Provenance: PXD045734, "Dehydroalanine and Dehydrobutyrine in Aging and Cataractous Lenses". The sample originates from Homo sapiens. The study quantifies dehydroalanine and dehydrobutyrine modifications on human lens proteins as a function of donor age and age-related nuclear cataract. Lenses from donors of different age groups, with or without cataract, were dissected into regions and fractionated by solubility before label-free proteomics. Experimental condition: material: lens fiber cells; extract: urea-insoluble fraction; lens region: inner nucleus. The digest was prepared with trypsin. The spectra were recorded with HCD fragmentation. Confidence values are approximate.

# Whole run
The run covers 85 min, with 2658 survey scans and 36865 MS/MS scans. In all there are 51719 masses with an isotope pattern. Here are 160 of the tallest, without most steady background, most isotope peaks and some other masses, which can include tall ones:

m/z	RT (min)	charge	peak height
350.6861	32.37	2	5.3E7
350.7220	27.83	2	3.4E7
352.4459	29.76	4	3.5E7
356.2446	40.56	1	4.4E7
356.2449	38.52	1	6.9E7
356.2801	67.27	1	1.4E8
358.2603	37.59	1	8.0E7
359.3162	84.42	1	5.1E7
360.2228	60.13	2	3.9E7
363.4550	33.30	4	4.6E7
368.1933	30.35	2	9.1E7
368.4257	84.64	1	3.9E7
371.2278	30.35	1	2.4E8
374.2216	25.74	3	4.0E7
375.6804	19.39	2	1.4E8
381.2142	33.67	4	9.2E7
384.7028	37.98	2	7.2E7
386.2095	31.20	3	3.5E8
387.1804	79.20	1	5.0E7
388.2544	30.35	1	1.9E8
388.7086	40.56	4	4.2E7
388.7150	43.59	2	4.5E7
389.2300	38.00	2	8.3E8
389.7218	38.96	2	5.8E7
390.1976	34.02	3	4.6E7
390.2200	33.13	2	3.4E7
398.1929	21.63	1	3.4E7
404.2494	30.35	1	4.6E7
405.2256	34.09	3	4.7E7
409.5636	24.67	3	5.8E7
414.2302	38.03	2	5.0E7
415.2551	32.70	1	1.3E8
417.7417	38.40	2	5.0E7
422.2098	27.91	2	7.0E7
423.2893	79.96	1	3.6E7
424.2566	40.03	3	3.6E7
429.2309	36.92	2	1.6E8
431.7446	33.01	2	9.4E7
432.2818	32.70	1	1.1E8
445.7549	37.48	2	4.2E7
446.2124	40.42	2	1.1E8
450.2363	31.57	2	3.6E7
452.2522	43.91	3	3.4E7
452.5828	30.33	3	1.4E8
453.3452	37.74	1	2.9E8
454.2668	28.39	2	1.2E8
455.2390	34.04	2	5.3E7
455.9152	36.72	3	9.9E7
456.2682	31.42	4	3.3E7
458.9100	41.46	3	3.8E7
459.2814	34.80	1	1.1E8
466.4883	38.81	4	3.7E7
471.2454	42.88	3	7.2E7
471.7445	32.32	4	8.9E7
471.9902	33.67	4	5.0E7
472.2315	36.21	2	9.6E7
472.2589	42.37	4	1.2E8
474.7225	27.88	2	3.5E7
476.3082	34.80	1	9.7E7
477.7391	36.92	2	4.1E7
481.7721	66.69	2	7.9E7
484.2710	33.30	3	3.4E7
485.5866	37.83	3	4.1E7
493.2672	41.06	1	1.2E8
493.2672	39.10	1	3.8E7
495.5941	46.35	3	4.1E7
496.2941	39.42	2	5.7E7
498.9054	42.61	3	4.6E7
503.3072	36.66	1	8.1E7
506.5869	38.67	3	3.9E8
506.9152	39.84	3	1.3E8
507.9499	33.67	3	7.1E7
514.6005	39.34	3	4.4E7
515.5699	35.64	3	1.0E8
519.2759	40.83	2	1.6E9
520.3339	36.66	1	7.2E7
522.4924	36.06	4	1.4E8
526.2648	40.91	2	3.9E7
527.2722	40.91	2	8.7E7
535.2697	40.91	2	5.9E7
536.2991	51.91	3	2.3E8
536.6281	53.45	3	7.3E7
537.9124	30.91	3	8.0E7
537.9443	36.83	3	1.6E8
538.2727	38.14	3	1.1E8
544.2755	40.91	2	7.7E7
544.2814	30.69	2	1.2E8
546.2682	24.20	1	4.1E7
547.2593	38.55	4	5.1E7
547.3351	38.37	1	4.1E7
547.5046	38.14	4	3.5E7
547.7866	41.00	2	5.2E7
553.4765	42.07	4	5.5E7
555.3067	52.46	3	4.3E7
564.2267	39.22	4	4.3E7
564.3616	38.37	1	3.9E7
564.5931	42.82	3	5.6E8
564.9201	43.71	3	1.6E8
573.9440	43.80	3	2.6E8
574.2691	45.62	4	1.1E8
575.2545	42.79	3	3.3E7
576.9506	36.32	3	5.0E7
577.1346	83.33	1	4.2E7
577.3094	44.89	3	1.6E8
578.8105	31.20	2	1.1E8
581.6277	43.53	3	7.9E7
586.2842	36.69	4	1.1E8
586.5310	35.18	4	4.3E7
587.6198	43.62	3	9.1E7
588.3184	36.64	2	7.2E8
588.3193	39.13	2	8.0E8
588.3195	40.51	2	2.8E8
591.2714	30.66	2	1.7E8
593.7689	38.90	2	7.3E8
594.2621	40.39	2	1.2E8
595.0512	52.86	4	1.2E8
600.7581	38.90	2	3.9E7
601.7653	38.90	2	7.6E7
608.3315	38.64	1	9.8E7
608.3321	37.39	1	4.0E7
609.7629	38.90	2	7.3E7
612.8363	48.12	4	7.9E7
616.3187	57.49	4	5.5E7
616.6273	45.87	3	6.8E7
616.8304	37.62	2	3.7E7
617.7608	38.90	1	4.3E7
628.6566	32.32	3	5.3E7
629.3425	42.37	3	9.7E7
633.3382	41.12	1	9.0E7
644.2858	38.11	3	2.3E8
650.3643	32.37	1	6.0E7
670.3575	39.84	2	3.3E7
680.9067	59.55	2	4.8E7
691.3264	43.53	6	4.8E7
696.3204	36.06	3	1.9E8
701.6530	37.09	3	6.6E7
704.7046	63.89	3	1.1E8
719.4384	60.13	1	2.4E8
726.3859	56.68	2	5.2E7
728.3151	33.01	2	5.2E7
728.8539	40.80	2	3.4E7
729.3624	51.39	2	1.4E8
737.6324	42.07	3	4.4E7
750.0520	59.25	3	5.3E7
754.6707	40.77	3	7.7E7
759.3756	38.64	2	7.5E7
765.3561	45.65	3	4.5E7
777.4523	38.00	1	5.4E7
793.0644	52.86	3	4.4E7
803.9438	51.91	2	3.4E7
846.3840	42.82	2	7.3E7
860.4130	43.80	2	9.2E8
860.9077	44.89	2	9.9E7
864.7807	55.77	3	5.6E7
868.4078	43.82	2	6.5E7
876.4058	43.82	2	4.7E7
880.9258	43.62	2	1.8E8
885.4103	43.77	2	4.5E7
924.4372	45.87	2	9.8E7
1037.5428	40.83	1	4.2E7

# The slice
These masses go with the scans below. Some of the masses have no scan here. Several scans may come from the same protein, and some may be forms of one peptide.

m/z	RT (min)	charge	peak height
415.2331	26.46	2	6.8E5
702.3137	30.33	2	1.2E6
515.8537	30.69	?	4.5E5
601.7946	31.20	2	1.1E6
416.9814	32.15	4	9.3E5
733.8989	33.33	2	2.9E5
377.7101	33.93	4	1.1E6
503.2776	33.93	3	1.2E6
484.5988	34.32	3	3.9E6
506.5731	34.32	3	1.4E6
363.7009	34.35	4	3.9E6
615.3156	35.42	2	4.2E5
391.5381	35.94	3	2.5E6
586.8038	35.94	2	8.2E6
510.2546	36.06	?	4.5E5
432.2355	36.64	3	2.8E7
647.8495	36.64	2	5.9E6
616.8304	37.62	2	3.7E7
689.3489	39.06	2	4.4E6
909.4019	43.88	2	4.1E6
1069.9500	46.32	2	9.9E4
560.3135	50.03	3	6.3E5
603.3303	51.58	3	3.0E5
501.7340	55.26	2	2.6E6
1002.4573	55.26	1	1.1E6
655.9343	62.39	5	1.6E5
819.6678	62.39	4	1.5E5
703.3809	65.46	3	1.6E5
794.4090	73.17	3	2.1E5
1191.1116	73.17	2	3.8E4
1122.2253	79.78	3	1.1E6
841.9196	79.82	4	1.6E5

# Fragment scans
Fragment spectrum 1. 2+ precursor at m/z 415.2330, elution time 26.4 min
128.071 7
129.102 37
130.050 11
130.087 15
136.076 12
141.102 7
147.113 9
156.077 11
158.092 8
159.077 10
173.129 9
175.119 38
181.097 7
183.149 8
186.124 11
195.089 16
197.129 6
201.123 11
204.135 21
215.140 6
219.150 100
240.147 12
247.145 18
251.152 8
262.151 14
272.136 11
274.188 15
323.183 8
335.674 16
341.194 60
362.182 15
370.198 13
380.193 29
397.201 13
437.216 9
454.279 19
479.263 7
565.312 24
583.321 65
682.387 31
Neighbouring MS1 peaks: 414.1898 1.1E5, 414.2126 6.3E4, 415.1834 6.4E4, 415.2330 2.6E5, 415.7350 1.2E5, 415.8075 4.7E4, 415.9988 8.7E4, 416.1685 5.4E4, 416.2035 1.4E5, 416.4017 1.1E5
Sequences that fit: {"FVEIHGK": "99%"}
Identified fragments: 129.102 is y1-H2O, 130.087 is y1-NH3, 147.113 is y1, 186.124 is y2-H2O, 195.089 is internal HG, 204.135 is y2, 219.150 is a2, 247.145 is b2, 251.152 is internal IH, 323.183 is y3-H2O, 341.194 is y3, 362.182 is internal EIH-H2O, 380.193 is internal EIH, 437.216 is internal EIHG, 454.279 is y4, 479.263 is internal VEIH, 565.312 is y5-H2O, 583.321 is y5, 682.387 is y6

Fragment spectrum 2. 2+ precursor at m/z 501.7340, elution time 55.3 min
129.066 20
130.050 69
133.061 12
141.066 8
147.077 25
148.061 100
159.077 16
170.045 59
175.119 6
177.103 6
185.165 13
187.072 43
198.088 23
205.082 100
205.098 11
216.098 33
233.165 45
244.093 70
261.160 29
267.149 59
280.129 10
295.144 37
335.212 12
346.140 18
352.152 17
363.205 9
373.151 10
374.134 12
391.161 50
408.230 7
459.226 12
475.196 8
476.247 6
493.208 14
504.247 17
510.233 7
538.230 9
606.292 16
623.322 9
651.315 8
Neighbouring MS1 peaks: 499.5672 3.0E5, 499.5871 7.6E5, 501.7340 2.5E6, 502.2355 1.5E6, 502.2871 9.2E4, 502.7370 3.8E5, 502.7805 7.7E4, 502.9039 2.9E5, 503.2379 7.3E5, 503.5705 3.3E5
Sequences that fit: {"LFDQFFGE": "99%"}
Identified fragments: 130.050 is y1-H2O, 148.061 is y1, 177.103 is internal FG-CO, 187.072 is y2-H2O, 205.082 is y2, 205.098 is internal FG, 216.098 is internal DQ-CO, 233.165 is a2, 244.093 is internal DQ, 261.160 is b2, 267.149 is internal FF-CO, 295.144 is internal FF, 352.152 is y3, 391.161 is internal FDQ, 504.247 is b4, 538.230 is internal FDQF, 623.322 is a5, 651.315 is b5

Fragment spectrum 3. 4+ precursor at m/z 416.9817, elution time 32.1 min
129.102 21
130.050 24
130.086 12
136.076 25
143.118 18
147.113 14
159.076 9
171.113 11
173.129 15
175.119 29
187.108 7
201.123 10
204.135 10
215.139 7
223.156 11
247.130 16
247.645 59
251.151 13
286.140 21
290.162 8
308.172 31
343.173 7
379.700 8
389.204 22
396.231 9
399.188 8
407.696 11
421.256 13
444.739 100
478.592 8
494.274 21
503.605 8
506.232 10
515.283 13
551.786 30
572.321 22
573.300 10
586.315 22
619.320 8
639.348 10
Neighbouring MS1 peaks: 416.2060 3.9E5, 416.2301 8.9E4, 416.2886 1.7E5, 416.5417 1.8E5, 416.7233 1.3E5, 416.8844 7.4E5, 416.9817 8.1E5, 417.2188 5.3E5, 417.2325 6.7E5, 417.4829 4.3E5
Sequences that fit: {"GRQ(+0.98)YLLRPGEYRR": "95%"}
Identified fragments: 136.076 is immonium Y, 175.119 is y1, 247.645 is y3++, 343.173 is b3, 389.204 is y6++, 506.232 is b4, 515.283 is y8-NH3++, 586.315 is b10++, 619.320 is b5

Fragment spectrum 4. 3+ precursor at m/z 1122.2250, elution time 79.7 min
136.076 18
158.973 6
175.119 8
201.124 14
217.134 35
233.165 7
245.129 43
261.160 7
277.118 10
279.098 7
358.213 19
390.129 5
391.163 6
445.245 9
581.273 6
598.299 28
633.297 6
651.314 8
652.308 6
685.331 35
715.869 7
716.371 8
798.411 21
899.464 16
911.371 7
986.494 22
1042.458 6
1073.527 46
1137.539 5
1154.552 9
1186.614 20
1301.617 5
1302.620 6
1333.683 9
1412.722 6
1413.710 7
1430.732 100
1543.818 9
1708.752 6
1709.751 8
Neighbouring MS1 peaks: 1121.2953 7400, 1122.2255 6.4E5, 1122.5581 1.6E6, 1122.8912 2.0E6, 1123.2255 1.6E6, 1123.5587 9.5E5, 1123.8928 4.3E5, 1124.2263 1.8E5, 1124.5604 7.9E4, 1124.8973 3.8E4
Sequences that fit: {"LFDQFFGEGLFEYDLLPFLSSTISPYYR": "99%"}
Identified fragments: 136.076 is immonium Y, 175.119 is y1, 201.124 is internal LS, 217.134 is internal PF-CO, 233.165 is a2, 245.129 is internal PF, 261.160 is b2, 277.118 is internal FE, 279.098 is internal YD, 358.213 is internal LPF, 391.163 is internal FDQ, 445.245 is internal PFLS, 581.273 is y4-NH3, 598.299 is y4, 633.297 is b5-H2O, 651.314 is b5, 685.331 is y5, 715.869 is y12++, 716.371 is y12++ M+1, 798.411 is y6, 899.464 is y7, 986.494 is y8, 1073.527 is y9, 1154.552 is b10, 1186.614 is y10, 1301.617 is b11, 1302.620 is b11 M+1, 1333.683 is y11, 1412.722 is y12-H2O, 1413.710 is y12-NH3, 1430.732 is y12, 1543.818 is y13, 1708.752 is b14, 1709.751 is b14 M+1

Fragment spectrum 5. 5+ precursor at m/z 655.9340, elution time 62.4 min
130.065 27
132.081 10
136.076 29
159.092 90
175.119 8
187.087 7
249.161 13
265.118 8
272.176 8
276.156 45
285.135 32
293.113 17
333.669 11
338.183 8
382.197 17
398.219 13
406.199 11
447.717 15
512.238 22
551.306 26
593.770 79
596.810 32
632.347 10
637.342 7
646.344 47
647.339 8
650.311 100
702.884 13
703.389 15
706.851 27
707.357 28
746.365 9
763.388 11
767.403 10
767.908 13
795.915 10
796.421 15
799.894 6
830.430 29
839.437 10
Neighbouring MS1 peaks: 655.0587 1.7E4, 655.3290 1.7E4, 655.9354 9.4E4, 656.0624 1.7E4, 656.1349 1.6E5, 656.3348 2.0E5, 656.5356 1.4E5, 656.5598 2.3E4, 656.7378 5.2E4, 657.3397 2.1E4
Sequences that fit: {"FHLTEIHSLNVLEGSWILYEMPN(+0.98)YRGR": "99%"}
Identified fragments: 136.076 is immonium Y, 159.092 is immonium W, 175.119 is y1, 265.118 is internal YE-CO, 276.156 is y4++, 285.135 is b2, 293.113 is internal YE, 333.669 is y5++, 338.183 is internal IHS, 382.197 is y6++, 398.219 is b3, 406.199 is internal LYE, 447.717 is y7++, 512.238 is y8++, 551.306 is y4, 593.770 is y9++, 596.810 is b10++, 637.342 is b11-H2O++, 646.344 is b11++, 650.311 is y10++, 702.884 is b12++, 703.389 is b12++ M+1, 706.851 is y11++, 707.357 is y11++ M+1, 746.365 is y6-NH3, 763.388 is y6, 767.403 is b13++, 767.908 is b13++ M+1, 795.915 is b14++, 796.421 is b14++ M+1, 799.894 is y12++, 830.430 is b15-H2O++, 839.437 is b15++

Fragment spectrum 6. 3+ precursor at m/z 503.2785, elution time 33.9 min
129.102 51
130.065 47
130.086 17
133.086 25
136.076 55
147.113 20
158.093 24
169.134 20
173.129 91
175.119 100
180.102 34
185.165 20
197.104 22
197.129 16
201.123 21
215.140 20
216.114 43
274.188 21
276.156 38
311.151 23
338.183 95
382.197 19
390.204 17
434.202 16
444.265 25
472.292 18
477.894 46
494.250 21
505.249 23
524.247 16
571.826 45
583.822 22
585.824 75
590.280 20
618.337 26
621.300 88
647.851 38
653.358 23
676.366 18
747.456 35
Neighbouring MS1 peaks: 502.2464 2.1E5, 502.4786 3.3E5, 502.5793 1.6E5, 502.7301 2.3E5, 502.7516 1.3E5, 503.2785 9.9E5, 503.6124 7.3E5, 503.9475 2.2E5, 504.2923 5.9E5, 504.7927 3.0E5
Sequences that fit: {"GRQYLLRPGEYR": "99%"}
Identified fragments: 136.076 is immonium Y, 158.093 is y1-NH3, 175.119 is y1, 197.104 is b2-NH3, 311.151 is y5++, 338.183 is y2, 444.265 is b7++, 505.249 is b4, 524.247 is y4, 583.822 is y9++, 585.824 is b10++, 618.337 is b5, 621.300 is y5, 647.851 is y10++

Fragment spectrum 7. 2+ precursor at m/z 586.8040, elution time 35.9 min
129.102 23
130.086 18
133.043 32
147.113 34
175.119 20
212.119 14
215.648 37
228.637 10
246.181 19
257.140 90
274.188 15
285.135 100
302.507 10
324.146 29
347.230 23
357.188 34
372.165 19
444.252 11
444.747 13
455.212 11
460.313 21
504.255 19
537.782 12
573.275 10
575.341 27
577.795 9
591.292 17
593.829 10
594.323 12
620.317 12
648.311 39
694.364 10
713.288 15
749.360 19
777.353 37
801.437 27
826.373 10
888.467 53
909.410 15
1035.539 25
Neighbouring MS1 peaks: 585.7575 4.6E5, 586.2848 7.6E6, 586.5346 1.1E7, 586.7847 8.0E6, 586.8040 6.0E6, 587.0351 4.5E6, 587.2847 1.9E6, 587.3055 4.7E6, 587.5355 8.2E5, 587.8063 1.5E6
Sequences that fit: {"HFSPEDLTVK": "99%"}
Identified fragments: 129.102 is y1-H2O, 130.086 is y1-NH3, 147.113 is y1, 246.181 is y2, 257.140 is a2, 285.135 is b2, 347.230 is y3, 372.165 is b3, 455.212 is b8-H2O++, 460.313 is y4, 575.341 is y5, 577.795 is p-H2O++, 713.288 is b6, 801.437 is y7, 826.373 is b7, 888.467 is y8, 909.410 is b8-H2O, 1035.539 is y9

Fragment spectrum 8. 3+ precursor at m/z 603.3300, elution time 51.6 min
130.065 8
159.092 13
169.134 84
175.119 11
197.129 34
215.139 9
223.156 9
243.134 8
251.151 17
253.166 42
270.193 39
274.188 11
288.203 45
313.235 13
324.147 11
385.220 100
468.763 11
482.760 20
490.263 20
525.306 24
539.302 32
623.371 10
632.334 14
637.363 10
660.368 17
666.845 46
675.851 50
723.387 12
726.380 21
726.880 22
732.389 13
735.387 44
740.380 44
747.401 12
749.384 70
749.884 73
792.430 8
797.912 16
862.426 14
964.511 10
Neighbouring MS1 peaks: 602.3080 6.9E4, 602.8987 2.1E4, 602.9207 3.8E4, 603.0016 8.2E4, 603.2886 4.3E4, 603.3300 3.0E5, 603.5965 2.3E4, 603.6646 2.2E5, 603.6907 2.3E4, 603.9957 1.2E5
Sequences that fit: {"QSLFRTVLDSGISEVR at M+1": "20%", "Q(+0.98)SLFRTVLDSGISEVR": "20%"}
Identified fragments (first sequence): 175.119 is y1, 274.188 is y2, 385.220 is y3-H2O, 490.263 is y4, 660.368 is y6, 747.401 is y7, 862.426 is y8

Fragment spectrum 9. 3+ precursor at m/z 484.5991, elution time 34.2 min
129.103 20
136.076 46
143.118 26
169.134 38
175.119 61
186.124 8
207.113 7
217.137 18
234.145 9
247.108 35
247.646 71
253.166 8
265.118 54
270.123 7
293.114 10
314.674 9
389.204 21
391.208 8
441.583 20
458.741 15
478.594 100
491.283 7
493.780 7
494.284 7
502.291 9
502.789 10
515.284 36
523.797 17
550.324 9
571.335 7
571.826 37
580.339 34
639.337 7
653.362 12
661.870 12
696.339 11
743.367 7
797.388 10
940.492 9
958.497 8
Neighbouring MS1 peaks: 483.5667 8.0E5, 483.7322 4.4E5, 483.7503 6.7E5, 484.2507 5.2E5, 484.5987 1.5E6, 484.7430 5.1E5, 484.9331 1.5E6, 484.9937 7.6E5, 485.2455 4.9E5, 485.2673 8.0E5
Relative to scan 3, this peptide measures about 213.12 Da lighter. Shared peaks include scan 3's y1, y3++ and y6++. Shifted by that mass: that scan's b4 to 293.114 (b2 here).
Sequences that fit: {"Q(+0.98)YLLRPGEYRR": "99%"}
Identified fragments: 136.076 is immonium Y, 175.119 is y1, 247.646 is y3++, 265.118 is a2, 293.114 is b2, 389.204 is y6++, 441.583 is y10+++, 458.741 is y7-NH3++, 478.594 is p-H2O+++, 494.284 is y3, 515.284 is y8-NH3++, 523.797 is y8++, 571.335 is y9-H2O++, 571.826 is y9-NH3++, 580.339 is y9++, 639.337 is b10++, 653.362 is y10-NH3++, 661.870 is y10++, 940.492 is b8-H2O, 958.497 is b8

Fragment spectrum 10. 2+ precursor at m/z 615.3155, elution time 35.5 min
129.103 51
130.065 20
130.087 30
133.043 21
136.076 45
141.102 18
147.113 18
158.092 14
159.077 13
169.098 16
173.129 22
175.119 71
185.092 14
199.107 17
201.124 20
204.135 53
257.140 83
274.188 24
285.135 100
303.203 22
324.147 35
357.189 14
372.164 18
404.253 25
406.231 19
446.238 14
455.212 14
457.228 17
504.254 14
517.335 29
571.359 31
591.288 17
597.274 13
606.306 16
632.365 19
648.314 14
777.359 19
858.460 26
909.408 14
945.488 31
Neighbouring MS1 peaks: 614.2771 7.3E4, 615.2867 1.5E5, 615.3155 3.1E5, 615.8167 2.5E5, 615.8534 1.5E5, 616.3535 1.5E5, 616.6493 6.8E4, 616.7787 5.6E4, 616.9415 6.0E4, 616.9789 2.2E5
Sequences that fit: no peptide assigned

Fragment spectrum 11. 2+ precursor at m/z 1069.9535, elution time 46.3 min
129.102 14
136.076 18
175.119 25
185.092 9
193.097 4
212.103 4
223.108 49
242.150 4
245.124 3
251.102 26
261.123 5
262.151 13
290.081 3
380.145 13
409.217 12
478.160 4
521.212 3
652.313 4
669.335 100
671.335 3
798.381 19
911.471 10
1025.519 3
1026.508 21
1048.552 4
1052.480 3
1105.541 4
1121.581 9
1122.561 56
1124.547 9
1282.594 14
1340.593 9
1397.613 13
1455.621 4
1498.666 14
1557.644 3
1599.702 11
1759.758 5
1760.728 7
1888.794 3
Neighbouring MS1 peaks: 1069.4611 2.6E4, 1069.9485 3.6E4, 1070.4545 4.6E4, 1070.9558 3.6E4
Sequences that fit: {"SYEC(+57.02)TTDC(+57.02)PNLQ(+0.98)PYFSR": "99%"}
Identified fragments: 136.076 is immonium Y, 175.119 is y1, 212.103 is internal PN, 223.108 is a2, 245.124 is y2-NH3, 251.102 is b2, 261.123 is internal PY, 262.151 is y2, 290.081 is internal EC(+57.02), 380.145 is b3, 409.217 is y3, 478.160 is internal C(+57.02)TTD, 652.313 is y5-NH3, 669.335 is y5, 798.381 is y6, 911.471 is y7, 1025.519 is y8, 1105.541 is y9-NH3, 1122.561 is y9, 1282.594 is y10, 1397.613 is y11, 1498.666 is y12, 1599.702 is y13, 1759.758 is y14, 1888.794 is y15

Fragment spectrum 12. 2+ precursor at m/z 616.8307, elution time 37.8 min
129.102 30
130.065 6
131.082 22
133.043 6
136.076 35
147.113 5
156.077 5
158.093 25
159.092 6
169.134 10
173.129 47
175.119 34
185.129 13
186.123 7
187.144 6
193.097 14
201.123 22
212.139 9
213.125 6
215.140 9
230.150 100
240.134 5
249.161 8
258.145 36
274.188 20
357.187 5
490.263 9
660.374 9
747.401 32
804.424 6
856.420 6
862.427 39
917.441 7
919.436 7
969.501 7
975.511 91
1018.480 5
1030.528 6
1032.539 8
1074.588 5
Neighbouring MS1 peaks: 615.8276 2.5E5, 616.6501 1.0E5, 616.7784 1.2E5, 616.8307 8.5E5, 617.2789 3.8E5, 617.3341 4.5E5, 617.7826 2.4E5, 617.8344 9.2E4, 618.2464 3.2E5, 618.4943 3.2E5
Sequences that fit: {"(+57.02)-TVLDSGISEVR": "75%"}
Identified fragments: 131.082 is a1, 158.093 is y1-NH3, 173.129 is internal IS-CO, 175.119 is y1, 201.123 is internal IS, 230.150 is a2, 240.134 is b2-H2O, 258.145 is b2, 274.188 is y2, 490.263 is y4, 660.374 is y6, 747.401 is y7, 862.427 is y8, 975.511 is y9, 1074.588 is y10

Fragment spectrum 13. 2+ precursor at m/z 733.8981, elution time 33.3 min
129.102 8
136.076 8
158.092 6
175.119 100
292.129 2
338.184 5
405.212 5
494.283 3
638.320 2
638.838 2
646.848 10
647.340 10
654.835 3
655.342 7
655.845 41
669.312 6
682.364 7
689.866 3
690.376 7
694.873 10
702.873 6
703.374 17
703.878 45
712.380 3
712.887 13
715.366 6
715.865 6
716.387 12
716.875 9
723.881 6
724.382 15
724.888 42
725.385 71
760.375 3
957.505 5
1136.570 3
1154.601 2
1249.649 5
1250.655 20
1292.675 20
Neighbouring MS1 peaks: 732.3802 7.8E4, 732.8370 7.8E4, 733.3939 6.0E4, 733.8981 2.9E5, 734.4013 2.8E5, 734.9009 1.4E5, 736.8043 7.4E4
Sequences that fit: none found

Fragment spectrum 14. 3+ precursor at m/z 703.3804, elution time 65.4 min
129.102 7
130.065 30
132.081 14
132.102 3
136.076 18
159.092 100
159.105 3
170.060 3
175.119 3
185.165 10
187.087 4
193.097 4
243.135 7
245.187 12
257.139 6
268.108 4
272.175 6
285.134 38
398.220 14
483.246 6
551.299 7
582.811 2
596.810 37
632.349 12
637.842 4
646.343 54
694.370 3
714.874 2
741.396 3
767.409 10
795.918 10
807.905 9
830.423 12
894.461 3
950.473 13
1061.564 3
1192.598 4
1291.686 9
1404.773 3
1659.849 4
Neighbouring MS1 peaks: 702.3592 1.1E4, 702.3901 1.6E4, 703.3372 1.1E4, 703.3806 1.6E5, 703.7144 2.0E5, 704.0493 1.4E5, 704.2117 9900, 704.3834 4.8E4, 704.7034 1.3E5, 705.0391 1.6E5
Relative to scan 5, the neutral mass is about 1167.51 Da lighter. Recurring here: scan 5's b2, b3, b10++, b11++, b13++ and b14++.
Sequences that fit: {"FHLTEIHSLNVLEGSWIL": "99%"}
Identified fragments: 132.102 is y1, 159.092 is immonium W, 243.135 is internal EI, 245.187 is y2, 257.139 is a2, 285.134 is b2, 398.220 is b3, 483.246 is b8++, 596.810 is b10++, 646.343 is b11++, 694.370 is b12-NH3++, 741.396 is b6, 767.409 is b13++, 795.918 is b14++, 830.423 is b15-H2O++, 1192.598 is b10, 1291.686 is b11, 1404.773 is b12, 1659.849 is b15-H2O

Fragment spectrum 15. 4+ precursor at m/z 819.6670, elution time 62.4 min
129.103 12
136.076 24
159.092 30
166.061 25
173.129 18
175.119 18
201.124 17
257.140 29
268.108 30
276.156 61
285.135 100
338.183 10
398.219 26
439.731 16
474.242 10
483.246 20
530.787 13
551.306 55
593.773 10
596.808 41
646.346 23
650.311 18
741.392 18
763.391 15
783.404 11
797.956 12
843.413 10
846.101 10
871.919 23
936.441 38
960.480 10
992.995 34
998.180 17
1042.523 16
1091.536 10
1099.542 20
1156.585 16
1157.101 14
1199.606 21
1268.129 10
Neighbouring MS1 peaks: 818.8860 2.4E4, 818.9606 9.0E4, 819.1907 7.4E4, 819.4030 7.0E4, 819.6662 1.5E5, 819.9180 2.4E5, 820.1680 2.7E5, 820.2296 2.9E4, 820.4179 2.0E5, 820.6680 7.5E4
The same neutral mass as scan 5, at another charge and at about the same time. Shared peaks include scan 5's b10++, b11++, y1, y4, y4++, y6, y9++ and y10++.
Sequences that fit: {"FHLTEIHSLNVLEGSWILYEMPN(+0.98)YRGR": "99%"}
Identified fragments: 136.076 is immonium Y, 159.092 is immonium W, 173.129 is internal SL-CO, 175.119 is y1, 201.124 is internal SL, 257.140 is a2, 276.156 is y4++, 285.135 is b2, 338.183 is internal IHS, 398.219 is b3, 439.731 is b7++, 474.242 is b8-H2O++, 483.246 is b8++, 530.787 is b9-H2O++, 551.306 is y4, 593.773 is y9++, 596.808 is b10++, 646.346 is b11++, 650.311 is y10++, 741.392 is b6, 763.391 is y6, 843.413 is y13++, 871.919 is y14++, 936.441 is y15++, 992.995 is y16++, 1042.523 is y17++, 1099.542 is y18++, 1199.606 is y20++, 1268.129 is y21++

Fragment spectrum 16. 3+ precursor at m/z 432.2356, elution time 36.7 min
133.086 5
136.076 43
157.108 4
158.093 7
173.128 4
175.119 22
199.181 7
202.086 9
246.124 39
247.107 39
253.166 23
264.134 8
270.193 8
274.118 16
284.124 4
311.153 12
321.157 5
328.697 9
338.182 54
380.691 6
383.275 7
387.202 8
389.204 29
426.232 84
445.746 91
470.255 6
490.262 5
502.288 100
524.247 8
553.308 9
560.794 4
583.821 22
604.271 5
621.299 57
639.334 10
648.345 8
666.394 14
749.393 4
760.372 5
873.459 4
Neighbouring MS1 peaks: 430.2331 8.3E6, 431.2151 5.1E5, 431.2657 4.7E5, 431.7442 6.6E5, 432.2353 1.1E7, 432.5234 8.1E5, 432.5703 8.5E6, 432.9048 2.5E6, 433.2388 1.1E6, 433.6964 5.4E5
Compared with scan 6, the neutral mass is about 213.13 Da lighter. Shared peaks include scan 6's y1, y2, y4, y5, y5++ and y9++.
Sequences that fit: {"QYLLRPGEYR": "99%"}
Identified fragments: 136.076 is immonium Y, 157.108 is y1-H2O, 158.093 is y1-NH3, 175.119 is y1, 264.134 is a2, 270.193 is internal LR, 274.118 is b2-H2O, 284.124 is internal PGE, 311.153 is y5++, 321.157 is y2-NH3, 328.697 is b5-H2O++, 338.182 is y2, 380.691 is y6-NH3++, 383.275 is internal LLR, 387.202 is b3-H2O, 389.204 is y6++, 426.232 is p-H2O+++, 445.746 is y7++, 470.255 is b8-H2O++, 502.288 is y8++, 524.247 is y4, 560.794 is b9++, 583.821 is y9++, 604.271 is y5-NH3, 621.299 is y5, 760.372 is y6-NH3, 873.459 is y7-NH3

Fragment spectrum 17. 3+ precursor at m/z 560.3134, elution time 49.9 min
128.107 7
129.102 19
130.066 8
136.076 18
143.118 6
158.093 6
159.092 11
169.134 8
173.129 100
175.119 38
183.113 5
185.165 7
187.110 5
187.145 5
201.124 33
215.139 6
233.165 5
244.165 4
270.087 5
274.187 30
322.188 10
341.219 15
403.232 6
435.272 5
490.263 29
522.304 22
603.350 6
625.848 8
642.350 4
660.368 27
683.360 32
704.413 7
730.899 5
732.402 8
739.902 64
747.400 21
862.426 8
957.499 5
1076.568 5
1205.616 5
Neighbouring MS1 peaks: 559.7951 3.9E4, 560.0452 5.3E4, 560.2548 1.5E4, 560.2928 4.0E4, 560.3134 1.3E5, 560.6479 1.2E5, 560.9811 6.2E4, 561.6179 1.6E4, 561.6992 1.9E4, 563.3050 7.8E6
Sequences that fit: {"SLFRTVLDSGISEVR": "99%"}
Identified fragments: 158.093 is y1-NH3, 173.129 is a2, 175.119 is y1, 183.113 is b2-H2O, 201.124 is b2, 274.187 is y2, 403.232 is y3, 490.263 is y4, 603.350 is y5, 660.368 is y6, 704.413 is b6, 730.899 is y13-H2O++, 739.902 is y13++, 747.400 is y7, 862.426 is y8, 957.499 is y9-H2O, 1076.568 is b10

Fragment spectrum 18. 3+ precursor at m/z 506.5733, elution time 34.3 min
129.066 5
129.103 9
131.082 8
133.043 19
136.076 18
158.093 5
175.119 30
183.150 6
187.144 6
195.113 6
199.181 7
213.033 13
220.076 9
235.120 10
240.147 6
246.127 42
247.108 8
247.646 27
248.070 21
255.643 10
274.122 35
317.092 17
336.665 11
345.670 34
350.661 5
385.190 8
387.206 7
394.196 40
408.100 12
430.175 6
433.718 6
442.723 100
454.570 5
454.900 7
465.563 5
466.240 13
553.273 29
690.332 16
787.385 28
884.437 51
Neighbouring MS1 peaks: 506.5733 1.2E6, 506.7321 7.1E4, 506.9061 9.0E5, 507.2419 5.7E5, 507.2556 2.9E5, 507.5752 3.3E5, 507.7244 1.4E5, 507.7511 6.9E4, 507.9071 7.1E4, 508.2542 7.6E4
Sequences that fit: {"SC(+57.02)C(+57.02)LIPPHSGAYR": "99%"}
Identified fragments: 129.066 is internal GA, 133.043 is immonium C(cam), 136.076 is immonium Y, 158.093 is y1-NH3, 175.119 is y1, 195.113 is internal PP, 220.076 is a2, 235.120 is internal PH, 246.127 is internal C(+57.02)L-CO, 248.070 is b2, 274.122 is internal C(+57.02)L, 336.665 is y6-H2O++, 345.670 is y6++, 385.190 is y7-H2O++, 387.206 is internal C(+57.02)LI, 394.196 is y7++, 408.100 is b3, 433.718 is y8-H2O++, 442.723 is y8++, 466.240 is y4, 553.273 is y5, 690.332 is y6, 787.385 is y7, 884.437 is y8

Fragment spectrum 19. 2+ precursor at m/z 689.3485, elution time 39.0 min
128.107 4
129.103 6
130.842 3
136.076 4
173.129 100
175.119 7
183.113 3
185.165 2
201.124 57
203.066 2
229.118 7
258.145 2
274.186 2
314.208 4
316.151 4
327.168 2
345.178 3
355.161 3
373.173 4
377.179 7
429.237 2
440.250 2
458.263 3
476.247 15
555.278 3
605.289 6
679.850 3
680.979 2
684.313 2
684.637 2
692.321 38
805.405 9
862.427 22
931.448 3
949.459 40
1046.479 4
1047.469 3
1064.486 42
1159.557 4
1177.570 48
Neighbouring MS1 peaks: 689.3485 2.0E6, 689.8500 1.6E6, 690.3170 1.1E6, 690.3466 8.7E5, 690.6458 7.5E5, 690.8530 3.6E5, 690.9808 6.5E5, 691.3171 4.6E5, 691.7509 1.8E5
Sequences that fit: {"TVLDSGISEVRSD": "99%"}
Identified fragments: 173.129 is a2, 183.113 is b2-H2O, 201.124 is b2, 203.066 is y2-H2O, 229.118 is internal LD, 258.145 is internal SGI, 314.208 is b3, 316.151 is internal LDS, 345.178 is internal SGIS, 373.173 is internal LDSG, 377.179 is y3, 429.237 is b4, 476.247 is y4, 555.278 is b6-H2O, 605.289 is y5, 692.321 is y6, 805.405 is y7, 862.427 is y8, 931.448 is y9-H2O, 949.459 is y9, 1046.479 is y10-H2O, 1047.469 is y10-NH3, 1064.486 is y10, 1159.557 is y11-H2O, 1177.570 is y11

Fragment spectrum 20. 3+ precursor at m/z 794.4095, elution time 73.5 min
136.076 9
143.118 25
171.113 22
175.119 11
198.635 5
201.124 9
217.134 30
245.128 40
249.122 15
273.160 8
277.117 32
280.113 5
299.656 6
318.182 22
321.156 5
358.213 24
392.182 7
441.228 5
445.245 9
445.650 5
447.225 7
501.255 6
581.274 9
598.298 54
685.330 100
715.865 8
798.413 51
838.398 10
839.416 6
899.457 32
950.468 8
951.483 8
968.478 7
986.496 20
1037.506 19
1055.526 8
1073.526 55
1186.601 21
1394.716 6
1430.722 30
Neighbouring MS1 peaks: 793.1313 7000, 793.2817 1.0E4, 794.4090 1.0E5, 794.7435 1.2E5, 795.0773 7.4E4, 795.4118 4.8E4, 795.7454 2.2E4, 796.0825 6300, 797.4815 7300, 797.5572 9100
Relative to scan 4, the neutral mass is about 983.45 Da lighter. Shared peaks include scan 4's y5, y6, y7, y8, y9, y10, y12 and y12++.
Sequences that fit: {"GLFEYDLLPFLSSTISPYYR": "99%"}
Identified fragments: 136.076 is immonium Y, 143.118 is a2, 171.113 is b2, 175.119 is y1, 201.124 is internal LS, 217.134 is internal PF-CO, 245.128 is internal PF, 249.122 is internal FE-CO, 277.117 is internal FE, 299.656 is y4++, 318.182 is b3, 321.156 is y2-NH3, 358.213 is internal LPF, 392.182 is internal YDL, 441.228 is y7-H2O++, 445.245 is internal PFLS, 447.225 is b4, 581.274 is y4-NH3, 598.298 is y4, 685.330 is y5, 715.865 is y12++, 798.413 is y6, 838.398 is b7, 899.457 is y7, 951.483 is b8, 968.478 is y8-H2O, 986.496 is y8, 1055.526 is y9-H2O, 1073.526 is y9, 1186.601 is y10, 1430.722 is y12

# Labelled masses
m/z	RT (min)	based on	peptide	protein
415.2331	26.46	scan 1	FVEIHGK	CRYAA
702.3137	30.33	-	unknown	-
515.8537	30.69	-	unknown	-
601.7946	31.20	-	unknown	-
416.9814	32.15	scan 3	GRQ(+0.98)YLLRPGEYRR	CRYGB
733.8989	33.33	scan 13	unknown	-
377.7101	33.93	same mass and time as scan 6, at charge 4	GRQYLLRPGEYR	CRYGB
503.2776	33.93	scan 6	GRQYLLRPGEYR	CRYGB
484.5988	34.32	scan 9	Q(+0.98)YLLRPGEYRR	CRYGB
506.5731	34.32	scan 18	SC(+57.02)C(+57.02)LIPPHSGAYR	CRYGB
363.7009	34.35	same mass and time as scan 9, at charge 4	Q(+0.98)YLLRPGEYRR	CRYGB
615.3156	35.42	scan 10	unknown	-
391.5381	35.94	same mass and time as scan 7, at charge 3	HFSPEDLTVK	CRYAA
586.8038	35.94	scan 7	HFSPEDLTVK	CRYAA
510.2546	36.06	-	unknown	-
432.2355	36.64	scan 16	QYLLRPGEYR	CRYGB
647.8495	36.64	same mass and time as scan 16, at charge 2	QYLLRPGEYR	CRYGB
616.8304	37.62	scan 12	(+57.02)-TVLDSGISEVR (uncertain)	CRYAA, if the peptide is right
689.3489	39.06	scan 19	TVLDSGISEVRSD	CRYAA
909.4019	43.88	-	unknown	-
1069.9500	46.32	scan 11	SYEC(+57.02)TTDC(+57.02)PNLQ(+0.98)PYFSR	CRYGB
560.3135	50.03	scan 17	SLFRTVLDSGISEVR	CRYAA
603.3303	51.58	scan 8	QSLFRTVLDSGISEVR at M+1 (only a guess)	CRYAA, if the peptide is right
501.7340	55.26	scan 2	LFDQFFGE	CRYAA (or a close relative)
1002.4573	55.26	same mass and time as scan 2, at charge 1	LFDQFFGE	CRYAA (or a close relative)
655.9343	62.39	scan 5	FHLTEIHSLNVLEGSWILYEMPN(+0.98)YRGR	CRYGB
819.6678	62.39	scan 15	FHLTEIHSLNVLEGSWILYEMPN(+0.98)YRGR	CRYGB
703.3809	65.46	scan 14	FHLTEIHSLNVLEGSWIL	CRYGB
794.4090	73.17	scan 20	GLFEYDLLPFLSSTISPYYR	CRYAA
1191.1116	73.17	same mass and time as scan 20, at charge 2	GLFEYDLLPFLSSTISPYYR	CRYAA
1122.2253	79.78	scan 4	LFDQFFGEGLFEYDLLPFLSSTISPYYR	CRYAA
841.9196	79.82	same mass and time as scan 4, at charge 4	LFDQFFGEGLFEYDLLPFLSSTISPYYR	CRYAA

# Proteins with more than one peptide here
- Scans 1, 2, 4, 7, 17, 19 and 20: 7 peptides of Alpha-crystallin A chain (CRYAA, P02489). These scans cover residues 22-49, 51-67, 79-88 and 93-99 of its 173 residues. 1 of the peptides could also come from a close relative. Scans 8 and 12 may belong here too.
- Scans 3, 5, 6, 9, 11, 14, 15, 16 and 18: 8 peptides of Gamma-crystallin B (CRYGB, P07316). These scans cover residues 16-32, 78-90 and 117-154 of its 175 residues.